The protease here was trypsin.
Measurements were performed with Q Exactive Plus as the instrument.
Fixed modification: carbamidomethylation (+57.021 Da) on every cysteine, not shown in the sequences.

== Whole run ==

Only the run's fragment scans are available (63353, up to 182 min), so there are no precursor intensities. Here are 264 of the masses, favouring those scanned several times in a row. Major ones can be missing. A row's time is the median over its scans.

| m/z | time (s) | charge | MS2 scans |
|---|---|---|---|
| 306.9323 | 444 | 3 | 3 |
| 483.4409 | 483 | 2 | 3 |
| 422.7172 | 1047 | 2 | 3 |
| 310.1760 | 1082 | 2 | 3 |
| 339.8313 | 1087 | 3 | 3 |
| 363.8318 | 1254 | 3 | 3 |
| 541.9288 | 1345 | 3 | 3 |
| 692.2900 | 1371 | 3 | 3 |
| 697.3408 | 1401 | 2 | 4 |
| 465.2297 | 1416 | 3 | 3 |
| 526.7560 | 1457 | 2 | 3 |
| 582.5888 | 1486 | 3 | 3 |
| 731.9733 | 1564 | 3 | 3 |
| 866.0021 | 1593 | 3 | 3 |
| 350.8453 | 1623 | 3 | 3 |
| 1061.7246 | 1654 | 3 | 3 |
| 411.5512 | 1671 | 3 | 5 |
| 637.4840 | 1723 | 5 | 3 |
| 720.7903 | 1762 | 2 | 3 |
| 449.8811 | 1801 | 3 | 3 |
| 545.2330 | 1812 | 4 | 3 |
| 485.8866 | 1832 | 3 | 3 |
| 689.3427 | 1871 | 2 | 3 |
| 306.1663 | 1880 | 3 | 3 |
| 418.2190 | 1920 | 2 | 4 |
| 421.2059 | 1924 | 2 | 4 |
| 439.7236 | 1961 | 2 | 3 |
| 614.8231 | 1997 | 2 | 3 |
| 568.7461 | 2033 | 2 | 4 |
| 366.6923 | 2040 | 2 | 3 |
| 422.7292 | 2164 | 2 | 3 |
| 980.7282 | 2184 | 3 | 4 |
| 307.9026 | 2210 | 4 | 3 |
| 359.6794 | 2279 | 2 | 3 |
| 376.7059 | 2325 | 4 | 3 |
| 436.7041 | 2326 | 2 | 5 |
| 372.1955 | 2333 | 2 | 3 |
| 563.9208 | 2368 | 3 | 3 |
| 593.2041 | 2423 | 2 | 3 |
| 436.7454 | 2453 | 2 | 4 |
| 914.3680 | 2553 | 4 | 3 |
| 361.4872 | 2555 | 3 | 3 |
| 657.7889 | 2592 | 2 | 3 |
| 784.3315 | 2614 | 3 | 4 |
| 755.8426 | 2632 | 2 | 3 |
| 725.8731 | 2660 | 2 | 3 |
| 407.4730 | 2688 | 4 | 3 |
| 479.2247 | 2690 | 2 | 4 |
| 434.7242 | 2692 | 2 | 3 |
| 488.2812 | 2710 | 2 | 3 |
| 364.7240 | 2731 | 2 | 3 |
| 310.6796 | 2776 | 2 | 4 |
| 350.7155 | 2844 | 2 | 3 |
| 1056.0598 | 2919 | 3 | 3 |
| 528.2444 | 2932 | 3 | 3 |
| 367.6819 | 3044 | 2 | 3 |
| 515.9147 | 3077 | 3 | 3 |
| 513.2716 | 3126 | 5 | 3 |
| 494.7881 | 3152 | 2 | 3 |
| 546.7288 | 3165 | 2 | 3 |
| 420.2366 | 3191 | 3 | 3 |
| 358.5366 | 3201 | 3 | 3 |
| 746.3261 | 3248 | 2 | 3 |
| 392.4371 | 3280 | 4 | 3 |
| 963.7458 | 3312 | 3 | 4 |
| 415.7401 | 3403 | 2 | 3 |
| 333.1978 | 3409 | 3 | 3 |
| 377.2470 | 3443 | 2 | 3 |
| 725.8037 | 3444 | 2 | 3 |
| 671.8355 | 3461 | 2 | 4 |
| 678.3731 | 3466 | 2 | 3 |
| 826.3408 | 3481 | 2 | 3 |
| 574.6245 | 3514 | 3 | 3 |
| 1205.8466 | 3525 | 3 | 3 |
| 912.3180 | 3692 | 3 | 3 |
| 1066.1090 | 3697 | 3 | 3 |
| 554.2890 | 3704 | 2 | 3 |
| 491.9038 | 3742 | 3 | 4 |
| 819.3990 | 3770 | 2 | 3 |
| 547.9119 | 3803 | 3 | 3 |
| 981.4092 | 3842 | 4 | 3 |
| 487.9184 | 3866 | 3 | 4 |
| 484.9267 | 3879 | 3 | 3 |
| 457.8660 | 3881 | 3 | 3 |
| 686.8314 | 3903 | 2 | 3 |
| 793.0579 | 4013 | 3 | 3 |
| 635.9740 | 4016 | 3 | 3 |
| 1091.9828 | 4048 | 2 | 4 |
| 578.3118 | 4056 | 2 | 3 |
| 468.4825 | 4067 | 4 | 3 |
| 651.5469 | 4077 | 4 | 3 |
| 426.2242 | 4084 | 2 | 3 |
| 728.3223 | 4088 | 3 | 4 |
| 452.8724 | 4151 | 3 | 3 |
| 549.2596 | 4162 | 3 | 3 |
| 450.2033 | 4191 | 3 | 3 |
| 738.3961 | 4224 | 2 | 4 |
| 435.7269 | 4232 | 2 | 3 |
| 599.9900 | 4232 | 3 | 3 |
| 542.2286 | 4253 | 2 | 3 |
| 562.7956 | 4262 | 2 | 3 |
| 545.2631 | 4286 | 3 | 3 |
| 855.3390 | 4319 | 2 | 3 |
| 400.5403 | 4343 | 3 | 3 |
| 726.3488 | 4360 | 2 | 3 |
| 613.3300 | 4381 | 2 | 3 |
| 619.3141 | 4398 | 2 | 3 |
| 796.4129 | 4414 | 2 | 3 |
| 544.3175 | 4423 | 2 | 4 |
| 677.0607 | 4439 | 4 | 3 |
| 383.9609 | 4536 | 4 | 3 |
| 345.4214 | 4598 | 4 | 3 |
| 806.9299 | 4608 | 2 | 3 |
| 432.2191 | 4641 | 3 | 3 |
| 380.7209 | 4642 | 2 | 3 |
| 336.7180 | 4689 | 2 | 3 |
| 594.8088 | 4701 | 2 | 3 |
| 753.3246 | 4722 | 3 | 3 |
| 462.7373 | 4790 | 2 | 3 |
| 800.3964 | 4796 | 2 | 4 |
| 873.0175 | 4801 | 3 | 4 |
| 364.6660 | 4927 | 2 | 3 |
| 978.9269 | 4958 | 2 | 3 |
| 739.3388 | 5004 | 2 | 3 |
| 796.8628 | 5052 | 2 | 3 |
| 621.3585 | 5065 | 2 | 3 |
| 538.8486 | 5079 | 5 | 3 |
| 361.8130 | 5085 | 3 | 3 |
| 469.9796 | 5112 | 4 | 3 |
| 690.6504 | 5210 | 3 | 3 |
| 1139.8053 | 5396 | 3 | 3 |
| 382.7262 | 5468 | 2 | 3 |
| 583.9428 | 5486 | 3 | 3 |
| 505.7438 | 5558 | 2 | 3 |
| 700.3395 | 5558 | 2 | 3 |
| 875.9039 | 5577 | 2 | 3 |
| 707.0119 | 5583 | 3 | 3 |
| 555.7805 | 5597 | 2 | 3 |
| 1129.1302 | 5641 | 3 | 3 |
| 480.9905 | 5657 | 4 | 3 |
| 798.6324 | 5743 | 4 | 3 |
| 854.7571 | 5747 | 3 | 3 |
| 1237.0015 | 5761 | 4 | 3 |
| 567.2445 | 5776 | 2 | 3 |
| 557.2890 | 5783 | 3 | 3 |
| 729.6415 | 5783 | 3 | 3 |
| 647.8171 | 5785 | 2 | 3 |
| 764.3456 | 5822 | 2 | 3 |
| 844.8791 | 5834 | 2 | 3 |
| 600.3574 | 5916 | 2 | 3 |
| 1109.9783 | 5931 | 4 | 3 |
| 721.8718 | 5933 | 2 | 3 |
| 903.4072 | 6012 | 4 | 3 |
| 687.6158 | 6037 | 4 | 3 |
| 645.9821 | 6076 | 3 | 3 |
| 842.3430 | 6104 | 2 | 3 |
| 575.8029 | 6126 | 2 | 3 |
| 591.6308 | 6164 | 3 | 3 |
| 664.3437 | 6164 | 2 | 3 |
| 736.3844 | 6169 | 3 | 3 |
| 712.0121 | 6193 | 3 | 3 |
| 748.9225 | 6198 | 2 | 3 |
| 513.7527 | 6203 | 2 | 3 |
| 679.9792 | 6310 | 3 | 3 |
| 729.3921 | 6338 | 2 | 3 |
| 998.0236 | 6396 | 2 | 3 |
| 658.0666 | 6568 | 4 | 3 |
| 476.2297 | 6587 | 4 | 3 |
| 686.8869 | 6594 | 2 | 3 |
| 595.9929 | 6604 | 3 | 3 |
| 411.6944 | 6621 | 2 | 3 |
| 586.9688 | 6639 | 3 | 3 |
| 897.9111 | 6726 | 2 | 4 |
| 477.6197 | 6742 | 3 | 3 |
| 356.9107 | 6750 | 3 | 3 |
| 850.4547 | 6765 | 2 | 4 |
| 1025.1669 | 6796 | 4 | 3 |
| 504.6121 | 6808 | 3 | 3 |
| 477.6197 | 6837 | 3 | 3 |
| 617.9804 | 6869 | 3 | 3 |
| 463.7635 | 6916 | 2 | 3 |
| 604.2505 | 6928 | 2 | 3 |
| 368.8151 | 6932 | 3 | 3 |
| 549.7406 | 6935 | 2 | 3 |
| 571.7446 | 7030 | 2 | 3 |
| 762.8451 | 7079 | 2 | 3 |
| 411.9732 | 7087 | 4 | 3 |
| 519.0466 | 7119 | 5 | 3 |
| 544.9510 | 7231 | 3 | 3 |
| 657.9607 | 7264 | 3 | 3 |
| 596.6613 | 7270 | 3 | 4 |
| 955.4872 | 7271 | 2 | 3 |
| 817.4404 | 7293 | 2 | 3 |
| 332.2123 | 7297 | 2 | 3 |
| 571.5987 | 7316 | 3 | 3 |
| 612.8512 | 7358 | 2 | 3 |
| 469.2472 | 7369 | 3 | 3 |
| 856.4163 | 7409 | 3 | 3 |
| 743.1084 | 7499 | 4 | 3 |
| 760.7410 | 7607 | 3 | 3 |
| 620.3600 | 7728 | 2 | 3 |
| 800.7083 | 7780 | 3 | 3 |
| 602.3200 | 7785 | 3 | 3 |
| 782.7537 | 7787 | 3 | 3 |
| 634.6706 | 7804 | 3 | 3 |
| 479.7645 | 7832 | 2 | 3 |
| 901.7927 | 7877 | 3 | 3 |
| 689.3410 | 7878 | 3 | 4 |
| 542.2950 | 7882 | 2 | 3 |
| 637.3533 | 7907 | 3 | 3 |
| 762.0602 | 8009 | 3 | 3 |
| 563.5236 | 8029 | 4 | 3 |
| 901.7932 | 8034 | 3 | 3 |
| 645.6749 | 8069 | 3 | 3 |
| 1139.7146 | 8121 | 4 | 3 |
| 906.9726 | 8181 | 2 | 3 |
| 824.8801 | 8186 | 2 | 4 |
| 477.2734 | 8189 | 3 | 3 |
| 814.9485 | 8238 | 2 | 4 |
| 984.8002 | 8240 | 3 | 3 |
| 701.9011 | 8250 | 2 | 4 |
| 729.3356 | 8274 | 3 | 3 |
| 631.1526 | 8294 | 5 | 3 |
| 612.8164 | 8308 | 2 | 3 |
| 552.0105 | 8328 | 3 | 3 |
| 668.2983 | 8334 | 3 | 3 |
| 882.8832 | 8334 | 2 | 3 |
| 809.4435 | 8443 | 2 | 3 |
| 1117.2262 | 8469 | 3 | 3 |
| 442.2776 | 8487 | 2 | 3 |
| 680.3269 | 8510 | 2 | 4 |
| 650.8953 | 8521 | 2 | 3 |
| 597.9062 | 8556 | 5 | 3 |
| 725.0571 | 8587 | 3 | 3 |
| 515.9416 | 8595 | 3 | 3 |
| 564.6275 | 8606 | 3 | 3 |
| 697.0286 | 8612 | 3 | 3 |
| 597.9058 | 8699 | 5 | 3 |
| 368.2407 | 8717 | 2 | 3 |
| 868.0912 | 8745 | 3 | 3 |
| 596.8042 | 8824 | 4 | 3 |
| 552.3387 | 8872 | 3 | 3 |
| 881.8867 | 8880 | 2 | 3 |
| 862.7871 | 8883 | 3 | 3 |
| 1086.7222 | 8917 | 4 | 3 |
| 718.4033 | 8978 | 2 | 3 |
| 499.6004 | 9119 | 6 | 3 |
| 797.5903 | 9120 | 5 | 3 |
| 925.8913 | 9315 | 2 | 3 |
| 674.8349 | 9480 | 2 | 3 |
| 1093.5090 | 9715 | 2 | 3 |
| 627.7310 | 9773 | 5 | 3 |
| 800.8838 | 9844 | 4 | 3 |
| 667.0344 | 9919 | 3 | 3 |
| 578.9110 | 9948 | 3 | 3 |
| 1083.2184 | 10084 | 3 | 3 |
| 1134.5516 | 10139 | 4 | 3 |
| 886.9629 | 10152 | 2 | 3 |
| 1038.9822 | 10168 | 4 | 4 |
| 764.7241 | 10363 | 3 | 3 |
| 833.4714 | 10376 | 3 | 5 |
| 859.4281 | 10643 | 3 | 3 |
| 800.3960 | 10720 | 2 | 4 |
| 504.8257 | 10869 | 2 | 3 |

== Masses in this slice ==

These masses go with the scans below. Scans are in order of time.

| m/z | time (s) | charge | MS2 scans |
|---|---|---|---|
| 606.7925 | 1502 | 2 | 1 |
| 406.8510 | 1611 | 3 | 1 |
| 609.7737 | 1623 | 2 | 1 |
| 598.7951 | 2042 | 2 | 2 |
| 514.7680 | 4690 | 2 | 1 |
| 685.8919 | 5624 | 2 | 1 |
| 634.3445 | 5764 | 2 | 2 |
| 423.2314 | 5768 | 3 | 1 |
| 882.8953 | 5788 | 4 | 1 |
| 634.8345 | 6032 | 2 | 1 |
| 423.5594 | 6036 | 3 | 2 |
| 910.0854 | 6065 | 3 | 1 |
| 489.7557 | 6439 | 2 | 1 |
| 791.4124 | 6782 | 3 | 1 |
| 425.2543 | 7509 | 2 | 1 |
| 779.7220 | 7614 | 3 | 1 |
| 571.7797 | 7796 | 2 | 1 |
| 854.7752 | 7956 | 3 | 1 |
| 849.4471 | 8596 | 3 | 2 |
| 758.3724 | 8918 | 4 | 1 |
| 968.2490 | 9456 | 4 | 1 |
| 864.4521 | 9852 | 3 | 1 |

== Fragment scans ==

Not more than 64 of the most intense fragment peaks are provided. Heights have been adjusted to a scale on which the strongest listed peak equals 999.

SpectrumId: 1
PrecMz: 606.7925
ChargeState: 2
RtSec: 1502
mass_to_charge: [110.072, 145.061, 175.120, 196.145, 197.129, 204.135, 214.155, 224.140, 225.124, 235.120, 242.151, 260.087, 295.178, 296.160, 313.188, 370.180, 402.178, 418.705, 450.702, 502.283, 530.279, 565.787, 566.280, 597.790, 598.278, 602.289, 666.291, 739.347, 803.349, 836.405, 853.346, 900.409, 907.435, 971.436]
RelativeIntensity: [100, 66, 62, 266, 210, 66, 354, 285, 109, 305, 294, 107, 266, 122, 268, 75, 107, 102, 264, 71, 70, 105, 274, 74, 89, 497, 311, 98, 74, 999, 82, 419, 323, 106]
Assignments:
175.120	y1
666.291	y5
803.349	y6
402.178	y6^2
900.409	y7
450.702	y7^2
971.436	y8
242.151	b2
313.188	b3
602.289	y5-64
739.347	y6-64
370.180	y6-64^2
836.405	y7-64
418.705	y7-64^2
907.435	y8-64
224.140	b2-18
225.124	b2-17
295.178	b3-18
296.160	b3-17
530.279	b5-17
214.155	a2
597.790	p-18^2
598.278	p-17^2
235.120	internal PH
110.072	imm(H)
Potential peptides: {"QLAPHSEQM[+15.9949]R": "99%"}

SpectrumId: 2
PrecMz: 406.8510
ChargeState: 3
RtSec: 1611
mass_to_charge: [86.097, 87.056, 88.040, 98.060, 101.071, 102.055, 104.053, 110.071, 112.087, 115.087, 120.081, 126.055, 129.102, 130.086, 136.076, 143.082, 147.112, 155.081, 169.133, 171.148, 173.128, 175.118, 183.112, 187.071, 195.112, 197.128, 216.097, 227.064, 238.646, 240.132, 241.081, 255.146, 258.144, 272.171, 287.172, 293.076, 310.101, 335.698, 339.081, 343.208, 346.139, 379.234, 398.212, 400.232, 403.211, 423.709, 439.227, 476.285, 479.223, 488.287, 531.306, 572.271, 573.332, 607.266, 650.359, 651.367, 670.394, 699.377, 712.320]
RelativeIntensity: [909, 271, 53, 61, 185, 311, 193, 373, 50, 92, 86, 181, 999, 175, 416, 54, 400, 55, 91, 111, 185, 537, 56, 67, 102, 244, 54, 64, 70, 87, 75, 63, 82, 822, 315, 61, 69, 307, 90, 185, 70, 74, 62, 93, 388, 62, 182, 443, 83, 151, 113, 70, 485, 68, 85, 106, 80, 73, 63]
Assignments:
175.118	y1
272.171	y2
403.211	y3
531.306	y4
423.709	y7^2
255.146	y2-17
479.223	y8-18^2
227.064	b2-17
87.056	a1
216.097	a2
102.055	imm(E)
104.053	imm(M)
112.087	imm(R-17)
Potential peptides: {"NEEEGEKMPR": "95%"}

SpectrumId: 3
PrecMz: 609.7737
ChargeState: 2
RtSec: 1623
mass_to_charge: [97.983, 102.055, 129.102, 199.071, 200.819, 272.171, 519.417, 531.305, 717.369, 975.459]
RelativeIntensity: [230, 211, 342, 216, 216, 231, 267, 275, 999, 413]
Assignments:
272.171	y2
531.305	y4
717.369	y6
975.459	y8
102.055	imm(E)
Potential peptides: {"NEEEGEKMPR": "90%"}

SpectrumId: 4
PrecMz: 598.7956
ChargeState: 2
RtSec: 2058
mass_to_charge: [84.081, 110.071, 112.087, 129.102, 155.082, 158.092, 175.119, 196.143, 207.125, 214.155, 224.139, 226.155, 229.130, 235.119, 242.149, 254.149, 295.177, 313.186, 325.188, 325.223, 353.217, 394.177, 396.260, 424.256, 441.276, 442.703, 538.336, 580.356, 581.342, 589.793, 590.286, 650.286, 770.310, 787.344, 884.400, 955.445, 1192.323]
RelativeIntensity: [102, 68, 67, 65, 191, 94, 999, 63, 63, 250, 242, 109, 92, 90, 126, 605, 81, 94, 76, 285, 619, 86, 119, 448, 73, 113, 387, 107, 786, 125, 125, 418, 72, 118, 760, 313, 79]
Against scan 1, the neutral mass is about 15.99 Da lighter. Recurring here: scan 1's b2, b3 and y1. Shifted by that mass, divided by the ion's charge: that scan's y5 to 650.286, y6 to 787.344, y6^2 to 394.177, y7 to 884.400, y7^2 to 442.703.
Assignments:
175.119	y1
650.286	y5
787.344	y6
394.177	y6^2
884.400	y7
442.703	y7^2
955.445	y8
242.149	b2
313.186	b3
158.092	y1-17
770.310	y6-17
224.139	b2-18
295.177	b3-18
214.155	a2
589.793	p-18^2
590.286	p-17^2
207.125	internal PH-28
235.119	internal PH
110.071	imm(H)
112.087	imm(R-17)
Potential peptides: {"QLAPHSEQMR": "99%"}

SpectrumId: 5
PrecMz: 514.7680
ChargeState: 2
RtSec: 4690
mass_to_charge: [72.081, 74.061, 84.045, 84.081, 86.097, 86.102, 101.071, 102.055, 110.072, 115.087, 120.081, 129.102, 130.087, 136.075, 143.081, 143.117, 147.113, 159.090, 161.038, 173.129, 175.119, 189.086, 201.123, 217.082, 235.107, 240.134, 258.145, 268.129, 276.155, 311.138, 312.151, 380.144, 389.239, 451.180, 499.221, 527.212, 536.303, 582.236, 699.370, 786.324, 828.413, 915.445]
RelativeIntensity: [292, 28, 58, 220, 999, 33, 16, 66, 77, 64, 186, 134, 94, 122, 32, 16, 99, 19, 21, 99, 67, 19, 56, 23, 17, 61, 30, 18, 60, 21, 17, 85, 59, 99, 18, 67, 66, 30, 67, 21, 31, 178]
Assignments:
147.113	y1
276.155	y2
389.239	y3
536.303	y4
699.370	y5
828.413	y6
915.445	y7
201.123	b2
129.102	y1-18
130.087	y1-17
258.145	y2-18
173.129	a2
189.086	internal SE-28
217.082	internal SE
311.138	internal YF
380.144	internal SEY
527.212	internal SEYF
84.045	imm(E-18)
84.081	imm(K-17)
86.097	imm(L/I)
102.055	imm(E)
120.081	imm(F)
136.075	imm(Y)
Potential peptides: {"ISEYFIEK": "99%"}

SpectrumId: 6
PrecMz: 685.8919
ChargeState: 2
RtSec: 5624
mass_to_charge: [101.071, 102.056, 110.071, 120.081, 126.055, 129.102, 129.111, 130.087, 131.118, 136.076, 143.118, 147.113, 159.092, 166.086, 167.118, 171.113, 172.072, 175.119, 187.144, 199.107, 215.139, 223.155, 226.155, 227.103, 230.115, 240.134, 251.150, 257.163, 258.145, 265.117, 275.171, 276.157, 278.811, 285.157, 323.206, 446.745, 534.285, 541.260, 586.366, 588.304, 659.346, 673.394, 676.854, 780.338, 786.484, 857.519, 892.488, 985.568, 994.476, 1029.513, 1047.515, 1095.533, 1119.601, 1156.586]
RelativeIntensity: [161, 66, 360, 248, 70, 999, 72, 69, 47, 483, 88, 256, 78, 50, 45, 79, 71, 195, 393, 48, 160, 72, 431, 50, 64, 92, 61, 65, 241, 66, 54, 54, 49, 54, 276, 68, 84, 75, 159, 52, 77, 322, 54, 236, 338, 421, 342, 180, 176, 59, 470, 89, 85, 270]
Assignments:
175.119	y1
586.366	y6
673.394	y7
786.484	y8
857.519	y9
985.568	y10
171.113	b2
285.157	b3
143.118	a2
257.163	a3
240.134	internal LSG-18
258.145	internal LSG
101.071	imm(Q)
Potential peptides: {"AVNTQALSGAGILR": "98%"}

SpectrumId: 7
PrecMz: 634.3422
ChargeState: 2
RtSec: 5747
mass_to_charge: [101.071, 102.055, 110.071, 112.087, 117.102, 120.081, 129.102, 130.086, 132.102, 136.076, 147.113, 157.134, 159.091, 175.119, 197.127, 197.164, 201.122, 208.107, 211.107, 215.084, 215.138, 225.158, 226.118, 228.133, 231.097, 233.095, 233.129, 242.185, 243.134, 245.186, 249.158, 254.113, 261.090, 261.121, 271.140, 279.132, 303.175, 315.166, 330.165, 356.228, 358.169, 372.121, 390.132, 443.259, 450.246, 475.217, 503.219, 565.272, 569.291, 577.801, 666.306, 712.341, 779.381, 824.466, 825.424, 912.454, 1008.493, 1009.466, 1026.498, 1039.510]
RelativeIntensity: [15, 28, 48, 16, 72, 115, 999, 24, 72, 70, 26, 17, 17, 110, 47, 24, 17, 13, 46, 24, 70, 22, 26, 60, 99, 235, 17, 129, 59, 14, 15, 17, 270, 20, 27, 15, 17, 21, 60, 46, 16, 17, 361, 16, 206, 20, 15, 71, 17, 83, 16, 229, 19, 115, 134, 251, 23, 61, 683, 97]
Assignments:
175.119	y1
303.175	y2
450.246	y3
565.272	y4
712.341	y5
825.424	y6
912.454	y7
1026.498	y8
577.801	y9^2
242.185	b2
356.228	b3
443.259	b4
1008.493	y8-18
1009.466	y8-17
569.291	y9-17^2
225.158	b2-17
201.122	internal SL
315.166	internal NSL
101.071	imm(Q)
112.087	imm(R-17)
120.081	imm(F)
Potential peptides: {"LKNSLFDFQR": "99%"}

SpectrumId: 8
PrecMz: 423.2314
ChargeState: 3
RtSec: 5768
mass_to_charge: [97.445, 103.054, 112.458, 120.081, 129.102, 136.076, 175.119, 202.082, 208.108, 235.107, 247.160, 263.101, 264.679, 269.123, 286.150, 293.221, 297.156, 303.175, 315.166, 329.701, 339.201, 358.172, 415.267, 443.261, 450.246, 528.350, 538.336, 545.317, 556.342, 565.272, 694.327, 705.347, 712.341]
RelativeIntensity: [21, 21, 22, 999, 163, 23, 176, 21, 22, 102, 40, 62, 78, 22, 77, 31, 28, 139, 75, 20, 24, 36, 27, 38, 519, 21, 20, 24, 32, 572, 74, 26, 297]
The same neutral mass as scan 7, in a different charge state and at about the same time. Recurring here: that scan's b4, y1, y2, y3, y4 and y5.
Assignments:
175.119	y1
303.175	y2
450.246	y3
565.272	y4
712.341	y5
443.261	b4
556.342	b5
286.150	y2-17
694.327	y5-18
339.201	b3-17
538.336	b5-18
415.267	a4
528.350	a5
202.082	internal NS
235.107	internal FD-28
263.101	internal FD
297.156	internal NSL-18
315.166	internal NSL
120.081	imm(F)
Potential peptides: {"LKNSLFDFQR": "98%"}

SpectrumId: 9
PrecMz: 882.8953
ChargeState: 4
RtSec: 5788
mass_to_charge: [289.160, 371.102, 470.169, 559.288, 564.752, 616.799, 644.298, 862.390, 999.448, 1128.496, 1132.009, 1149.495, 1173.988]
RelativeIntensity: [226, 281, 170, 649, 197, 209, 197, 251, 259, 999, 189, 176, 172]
Assignments:
289.160	y2
644.298	y5
559.288	y9^2
616.799	y10^2
1132.009	y19^2
862.390	b8
999.448	b9
1128.496	b10
564.752	b10^2
Potential peptides: {"RDSIESSSHEHGTTFSYVCDDGFRIPEENR with an M+1 precursor": "90%"}

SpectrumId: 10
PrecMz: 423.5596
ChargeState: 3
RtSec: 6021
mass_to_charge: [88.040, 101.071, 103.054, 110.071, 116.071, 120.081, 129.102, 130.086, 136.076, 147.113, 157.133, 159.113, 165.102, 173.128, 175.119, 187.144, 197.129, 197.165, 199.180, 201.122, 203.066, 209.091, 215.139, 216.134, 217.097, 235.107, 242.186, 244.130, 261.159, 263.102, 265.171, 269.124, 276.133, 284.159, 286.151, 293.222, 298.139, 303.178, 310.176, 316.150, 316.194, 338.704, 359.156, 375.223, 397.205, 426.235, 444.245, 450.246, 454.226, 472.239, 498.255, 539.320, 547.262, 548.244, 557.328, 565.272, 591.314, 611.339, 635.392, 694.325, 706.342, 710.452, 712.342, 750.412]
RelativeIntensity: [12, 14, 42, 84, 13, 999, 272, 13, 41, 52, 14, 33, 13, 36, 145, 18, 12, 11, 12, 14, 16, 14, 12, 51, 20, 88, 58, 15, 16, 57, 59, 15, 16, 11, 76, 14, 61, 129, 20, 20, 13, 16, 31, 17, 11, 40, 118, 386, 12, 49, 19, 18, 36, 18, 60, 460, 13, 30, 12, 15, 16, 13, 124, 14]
Compared with scan 8, the neutral mass is about 0.98 Da heavier. The peaks in common include that scan's y1, y2, y3, y4 and y5. Shifted by that mass: that scan's b4 to 444.245, b5 to 557.328.
Assignments:
175.119	y1
303.178	y2
450.246	y3
565.272	y4
712.342	y5
242.186	b2
444.245	b4
557.328	b5
286.151	y2-17
547.262	y4-18
548.244	y4-17
694.325	y5-18
426.235	b4-18
539.320	b5-18
173.128	internal SL-28
201.122	internal SL
203.066	internal N[+0.9840]S
216.134	internal KN[+0.9840]-28
235.107	internal FD-28
244.130	internal KN[+0.9840]
261.159	internal LF
263.102	internal FD
276.133	internal FQ
298.139	internal N[+0.9840]SL-18
316.150	internal N[+0.9840]SL
88.040	imm(D)
101.071	imm(Q)
120.081	imm(F)
Potential peptides: {"LKN[+0.9840]SLFDFQR": "95%"}

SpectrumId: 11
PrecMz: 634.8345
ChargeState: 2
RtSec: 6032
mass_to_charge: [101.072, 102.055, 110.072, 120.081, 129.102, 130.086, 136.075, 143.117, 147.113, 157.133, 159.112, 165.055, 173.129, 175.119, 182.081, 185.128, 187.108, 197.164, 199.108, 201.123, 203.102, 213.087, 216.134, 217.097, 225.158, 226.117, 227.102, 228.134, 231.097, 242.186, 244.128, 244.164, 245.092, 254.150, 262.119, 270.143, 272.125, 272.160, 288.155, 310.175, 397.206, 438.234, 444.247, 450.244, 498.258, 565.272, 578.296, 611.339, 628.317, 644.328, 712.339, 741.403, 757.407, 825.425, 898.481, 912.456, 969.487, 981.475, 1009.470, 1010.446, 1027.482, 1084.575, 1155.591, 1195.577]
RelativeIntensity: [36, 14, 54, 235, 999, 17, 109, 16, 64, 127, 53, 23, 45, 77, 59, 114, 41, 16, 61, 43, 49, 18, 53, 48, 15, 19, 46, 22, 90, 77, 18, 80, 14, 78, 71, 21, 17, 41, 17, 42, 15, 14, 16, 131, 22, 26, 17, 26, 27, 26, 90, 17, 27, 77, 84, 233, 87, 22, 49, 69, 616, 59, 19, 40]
Same neutral mass as scan 10, in a different charge state and at about the same time. Recurring here: that scan's b2, b4, y1, y3, y4 and y5.
Assignments:
175.119	y1
450.244	y3
565.272	y4
712.339	y5
825.425	y6
912.456	y7
1027.482	y8
1155.591	y9
578.296	y9^2
242.186	b2
444.247	b4
1009.470	y8-18
1010.446	y8-17
225.158	b2-17
101.072	imm(Q)
120.081	imm(F)
Potential peptides: {"LKN[+0.9840]SLFDFQR": "99%"}

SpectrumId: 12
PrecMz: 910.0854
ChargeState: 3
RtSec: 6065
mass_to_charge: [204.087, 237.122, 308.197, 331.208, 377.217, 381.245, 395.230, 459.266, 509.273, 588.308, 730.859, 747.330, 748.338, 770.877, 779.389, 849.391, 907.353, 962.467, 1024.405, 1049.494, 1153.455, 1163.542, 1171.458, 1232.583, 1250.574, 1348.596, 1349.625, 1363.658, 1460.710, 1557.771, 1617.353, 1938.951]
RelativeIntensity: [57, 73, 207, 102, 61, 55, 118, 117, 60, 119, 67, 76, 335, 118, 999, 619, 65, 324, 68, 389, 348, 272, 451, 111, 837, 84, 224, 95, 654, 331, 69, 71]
Assignments:
331.208	y3
459.266	y4
588.308	y5
748.338	y6
849.391	y7
962.467	y8
1049.494	y9
1163.542	y10
1250.574	y11
1363.658	y12
1460.710	y13
730.859	y13^2
1557.771	y14
779.389	y14^2
1171.458	b9
770.877	y14-17^2
1153.455	b9-18
237.122	a2
308.197	internal PPI
395.230	internal PPIS
509.273	internal PPISN
Potential peptides: {"YTCKEDSWTPPISNSLTCEQGVR": "99%"}

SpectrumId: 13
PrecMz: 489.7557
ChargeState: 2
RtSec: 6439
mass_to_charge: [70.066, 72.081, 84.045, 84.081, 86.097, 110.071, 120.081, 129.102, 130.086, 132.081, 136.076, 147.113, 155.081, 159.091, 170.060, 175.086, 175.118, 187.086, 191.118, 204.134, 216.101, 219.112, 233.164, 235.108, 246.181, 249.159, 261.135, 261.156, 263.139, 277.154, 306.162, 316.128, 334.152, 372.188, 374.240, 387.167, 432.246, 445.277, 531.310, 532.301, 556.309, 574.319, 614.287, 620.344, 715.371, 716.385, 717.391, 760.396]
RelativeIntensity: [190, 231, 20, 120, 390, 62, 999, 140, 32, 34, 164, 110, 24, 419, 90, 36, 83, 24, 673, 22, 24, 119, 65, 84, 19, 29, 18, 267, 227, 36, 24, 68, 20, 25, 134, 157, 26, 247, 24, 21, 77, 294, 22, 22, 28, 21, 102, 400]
Assignments:
147.113	y1
204.134	y2
261.156	y3
374.240	y4
445.277	y5
574.319	y6
760.396	y7
219.112	b2
129.102	y1-18
130.086	y1-17
556.309	y6-18
372.188	y7-17^2
191.118	a2
316.128	internal WE
387.167	internal WEA
84.045	imm(E-18)
84.081	imm(K-17)
86.097	imm(L/I)
120.081	imm(F)
159.091	imm(W)
Potential peptides: {"AFWEALGGK": "99%"}

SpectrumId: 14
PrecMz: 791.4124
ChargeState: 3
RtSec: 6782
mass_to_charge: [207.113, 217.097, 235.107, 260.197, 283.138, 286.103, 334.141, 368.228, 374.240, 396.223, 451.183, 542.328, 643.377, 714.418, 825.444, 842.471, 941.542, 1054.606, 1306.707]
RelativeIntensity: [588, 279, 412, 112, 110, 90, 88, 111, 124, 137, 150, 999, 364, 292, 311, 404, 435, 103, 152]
Assignments:
260.197	y2
374.240	y3
542.328	y5
643.377	y6
714.418	y7
842.471	y8
941.542	y9
1306.707	y12
235.107	b2
451.183	b4
825.444	y8-17
217.097	b2-18
207.113	a2
283.138	internal PAN
396.223	internal PANL
Potential peptides: {"FSTDVTTWKDHLVQATPANLK": "99%"}

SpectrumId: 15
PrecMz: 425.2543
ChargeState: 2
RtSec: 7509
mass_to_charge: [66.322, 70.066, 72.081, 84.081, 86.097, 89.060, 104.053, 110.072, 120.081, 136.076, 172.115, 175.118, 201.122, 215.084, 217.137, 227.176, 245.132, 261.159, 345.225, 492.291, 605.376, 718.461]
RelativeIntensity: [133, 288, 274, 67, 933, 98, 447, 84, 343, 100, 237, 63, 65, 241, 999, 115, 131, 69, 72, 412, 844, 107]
Assignments:
175.118	y1
345.225	y3
492.291	y4
605.376	y5
718.461	y6
245.132	b2
217.137	a2
227.176	internal LL
261.159	internal LF
86.097	imm(L/I)
104.053	imm(M)
120.081	imm(F)
Potential peptides: {"MLLFLGR": "99%"}

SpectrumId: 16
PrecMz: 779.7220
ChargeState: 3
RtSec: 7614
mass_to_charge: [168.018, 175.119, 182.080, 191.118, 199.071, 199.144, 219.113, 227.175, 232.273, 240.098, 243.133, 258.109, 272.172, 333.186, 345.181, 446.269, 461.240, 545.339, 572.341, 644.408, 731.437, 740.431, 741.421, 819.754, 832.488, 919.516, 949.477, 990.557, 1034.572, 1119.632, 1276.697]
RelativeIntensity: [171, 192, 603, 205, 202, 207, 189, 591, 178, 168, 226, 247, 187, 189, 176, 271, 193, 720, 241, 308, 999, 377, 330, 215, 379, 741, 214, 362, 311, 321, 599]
Assignments:
175.119	y1
333.186	y3
446.269	y4
545.339	y5
644.408	y6
731.437	y7
832.488	y8
919.516	y9
990.557	y10
219.113	b2
461.240	b4
191.118	a2
199.144	internal VV
243.133	internal LE
Potential peptides: {"AFLEVNEEGSEAAASTSVVITGR": "99%"}

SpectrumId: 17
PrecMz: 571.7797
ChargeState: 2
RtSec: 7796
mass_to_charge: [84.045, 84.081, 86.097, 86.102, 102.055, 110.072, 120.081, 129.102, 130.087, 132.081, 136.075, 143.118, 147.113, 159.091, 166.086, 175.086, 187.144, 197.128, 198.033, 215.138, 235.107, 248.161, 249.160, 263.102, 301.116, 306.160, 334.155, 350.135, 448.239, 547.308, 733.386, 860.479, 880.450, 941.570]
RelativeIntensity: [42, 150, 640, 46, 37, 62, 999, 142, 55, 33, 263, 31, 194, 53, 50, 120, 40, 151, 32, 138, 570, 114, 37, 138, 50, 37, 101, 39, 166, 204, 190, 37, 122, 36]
Assignments:
147.113	y1
248.161	y2
448.239	y4
547.308	y5
733.386	y6
880.450	y7
263.102	b2
129.102	y1-18
130.087	y1-17
235.107	a2
306.160	internal FW-28
334.155	internal FW
84.045	imm(E-18)
84.081	imm(K-17)
102.055	imm(E)
120.081	imm(F)
159.091	imm(W)
Potential peptides: {"DFFWVAETK": "99%"}

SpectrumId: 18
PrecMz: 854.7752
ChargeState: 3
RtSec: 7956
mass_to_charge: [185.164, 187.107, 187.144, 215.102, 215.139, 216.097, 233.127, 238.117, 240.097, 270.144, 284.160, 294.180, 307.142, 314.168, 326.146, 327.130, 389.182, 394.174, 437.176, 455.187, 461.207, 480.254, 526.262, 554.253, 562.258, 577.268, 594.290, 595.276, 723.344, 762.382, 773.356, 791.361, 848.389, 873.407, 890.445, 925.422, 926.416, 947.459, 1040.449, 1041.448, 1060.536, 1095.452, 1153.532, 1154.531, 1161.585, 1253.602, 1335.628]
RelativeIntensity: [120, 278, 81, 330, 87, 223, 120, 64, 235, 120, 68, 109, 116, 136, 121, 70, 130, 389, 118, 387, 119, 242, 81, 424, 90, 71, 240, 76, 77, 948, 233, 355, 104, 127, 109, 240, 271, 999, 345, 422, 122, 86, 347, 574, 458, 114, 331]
Assignments:
307.142	y2
394.174	y3
594.290	y5
762.382	y7
890.445	y8
947.459	y9
1060.536	y10
1161.585	y11
215.102	b2
314.168	b3
461.207	b4
562.258	b5
791.361	b7
577.268	y5-17
873.407	y8-17
773.356	b7-18
187.107	a2
187.144	internal LT-28
215.139	internal LT
Potential peptides: {"DVVM[+15.9949]TQTPLTLSVTIGQPASISCK": "99%"}

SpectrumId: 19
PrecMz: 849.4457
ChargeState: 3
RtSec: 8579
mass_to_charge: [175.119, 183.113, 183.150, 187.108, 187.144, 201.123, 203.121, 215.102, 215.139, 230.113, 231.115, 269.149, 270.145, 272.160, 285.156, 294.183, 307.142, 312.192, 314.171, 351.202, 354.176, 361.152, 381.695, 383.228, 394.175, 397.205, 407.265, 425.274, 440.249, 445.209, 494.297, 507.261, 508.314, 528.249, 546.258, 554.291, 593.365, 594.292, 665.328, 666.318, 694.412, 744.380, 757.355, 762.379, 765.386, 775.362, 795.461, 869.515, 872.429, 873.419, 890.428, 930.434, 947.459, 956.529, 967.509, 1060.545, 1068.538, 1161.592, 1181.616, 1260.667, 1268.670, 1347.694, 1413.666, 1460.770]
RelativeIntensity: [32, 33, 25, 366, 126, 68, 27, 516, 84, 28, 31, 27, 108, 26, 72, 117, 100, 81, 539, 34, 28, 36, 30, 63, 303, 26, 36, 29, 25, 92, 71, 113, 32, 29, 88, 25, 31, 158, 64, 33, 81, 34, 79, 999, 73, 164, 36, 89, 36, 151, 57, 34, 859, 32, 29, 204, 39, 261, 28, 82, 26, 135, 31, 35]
Relative to scan 18, the neutral mass is about 15.99 Da lighter. Shared peaks include that scan's y2, y3, y5, y7, y8, y9, y10 and y11. Shifted by that mass: that scan's b4 to 445.209, b5 to 546.258, b7 to 775.362.
Assignments:
307.142	y2
394.175	y3
507.261	y4
594.292	y5
665.328	y6
762.379	y7
381.695	y7^2
890.428	y8
947.459	y9
1060.545	y10
1161.592	y11
1260.667	y12
1347.694	y13
1460.770	y14
215.102	b2
314.171	b3
445.209	b4
546.258	b5
775.362	b7
872.429	b8
744.380	y7-18
873.419	y8-17
930.434	y9-17
528.249	b5-18
757.355	b7-18
1068.538	b10-18
1181.616	b11-18
1268.670	b12-18
187.108	a2
183.113	internal LS-18
187.144	internal LT-28
201.123	internal LS
203.121	internal VM-28
215.139	internal LT
230.113	internal TQ
231.115	internal VM
272.160	internal TIG
294.183	internal TPL-18
312.192	internal TPL
354.176	internal GQPA
361.152	internal MTQ
425.274	internal PLTL
440.249	internal QTPL
Potential peptides: {"DVVMTQTPLTLSVTIGQPASISCK": "99%"}

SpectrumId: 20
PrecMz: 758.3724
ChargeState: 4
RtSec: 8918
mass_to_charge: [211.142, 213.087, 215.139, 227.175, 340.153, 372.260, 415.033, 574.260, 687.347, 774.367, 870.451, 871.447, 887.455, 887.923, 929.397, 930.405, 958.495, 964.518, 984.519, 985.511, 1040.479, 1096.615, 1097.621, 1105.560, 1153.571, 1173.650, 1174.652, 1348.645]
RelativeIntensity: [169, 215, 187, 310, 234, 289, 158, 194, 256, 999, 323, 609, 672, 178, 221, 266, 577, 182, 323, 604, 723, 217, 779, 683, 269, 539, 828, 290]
Assignments:
574.260	y4
687.347	y5
774.367	y6
887.455	y7
958.495	y8
1105.560	y9
1348.645	y11
887.923	y15^2
227.175	b2
Potential peptides: {"LIDDIKNENNSPDITNEFALSLMHMR": "90%"}
Likely interfering peptide: M[+15.9949]LRPLNELLPLAYIEDPKK, 3+, precursor 757.09. Ions: y3 372.260, b7 870.451, b9 1096.615, y10 1173.650

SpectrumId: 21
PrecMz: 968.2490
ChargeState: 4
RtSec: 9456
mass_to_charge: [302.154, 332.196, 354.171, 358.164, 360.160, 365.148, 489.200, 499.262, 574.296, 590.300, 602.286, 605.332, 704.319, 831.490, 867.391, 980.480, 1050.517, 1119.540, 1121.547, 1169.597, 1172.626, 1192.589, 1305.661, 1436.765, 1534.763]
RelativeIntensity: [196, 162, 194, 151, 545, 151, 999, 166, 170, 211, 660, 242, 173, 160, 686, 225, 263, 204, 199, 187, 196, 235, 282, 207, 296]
Assignments:
590.300	y5
704.319	y6
867.391	y7
980.480	y8
1050.517	y17^2
1169.597	y19^2
360.160	b3
489.200	b4
602.286	b5
1121.547	b9
1192.589	b10
1305.661	b11
1436.765	b24-17^2
Potential peptides: {"MVEEIVKYEALLLTHETSIRYLQEIYNSNNQK with an M+1 precursor": "80%", "MVEEIVKYEALLLTHETSIRYLQ[+0.9840]EIYNSNNQK": "10%"}
A deamidated peptide is hard to tell from a heavier isotope of the unmodified one.

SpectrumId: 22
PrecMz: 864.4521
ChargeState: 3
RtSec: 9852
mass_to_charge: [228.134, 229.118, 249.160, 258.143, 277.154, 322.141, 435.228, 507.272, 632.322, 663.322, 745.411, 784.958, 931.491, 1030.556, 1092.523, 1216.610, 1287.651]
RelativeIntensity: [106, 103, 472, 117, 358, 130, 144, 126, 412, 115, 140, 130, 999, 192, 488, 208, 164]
Assignments:
632.322	y5
745.411	y6
931.491	y7
1030.556	y8
1216.610	y10
1287.651	y11
277.154	b2
663.322	b6
1092.523	b10
258.143	y2-18
507.272	y8-17^2
249.160	a2
228.134	internal IN
Potential peptides: {"YIVTGEQTAELVADAVWINIEEK": "90%"}

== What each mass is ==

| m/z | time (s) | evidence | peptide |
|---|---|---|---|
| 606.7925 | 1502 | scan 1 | QLAPHSEQM[+15.9949]R |
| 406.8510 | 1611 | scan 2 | NEEEGEKMPR |
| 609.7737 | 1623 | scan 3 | NEEEGEKMPR |
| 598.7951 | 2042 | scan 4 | QLAPHSEQMR |
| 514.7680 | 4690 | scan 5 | ISEYFIEK |
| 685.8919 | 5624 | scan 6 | AVNTQALSGAGILR |
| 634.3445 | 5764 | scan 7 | LKNSLFDFQR |
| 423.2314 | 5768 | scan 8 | LKNSLFDFQR |
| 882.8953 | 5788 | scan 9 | RDSIESSSHEHGTTFSYVCDDGFRIPEENR with an M+1 precursor |
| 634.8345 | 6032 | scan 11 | LKN[+0.9840]SLFDFQR |
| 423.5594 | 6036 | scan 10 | LKN[+0.9840]SLFDFQR |
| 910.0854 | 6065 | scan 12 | YTCKEDSWTPPISNSLTCEQGVR |
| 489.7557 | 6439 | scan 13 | AFWEALGGK |
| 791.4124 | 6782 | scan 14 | FSTDVTTWKDHLVQATPANLK |
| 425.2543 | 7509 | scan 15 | MLLFLGR |
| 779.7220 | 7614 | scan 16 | AFLEVNEEGSEAAASTSVVITGR |
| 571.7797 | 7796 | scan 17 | DFFWVAETK |
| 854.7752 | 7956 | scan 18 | DVVM[+15.9949]TQTPLTLSVTIGQPASISCK |
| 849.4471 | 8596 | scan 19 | DVVMTQTPLTLSVTIGQPASISCK |
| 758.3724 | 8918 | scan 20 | LIDDIKNENNSPDITNEFALSLMHMR |
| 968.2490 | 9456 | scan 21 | MVEEIVKYEALLLTHETSIRYLQEIYNSNNQK with an M+1 precursor (uncertain) |
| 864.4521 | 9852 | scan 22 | YIVTGEQTAELVADAVWINIEEK |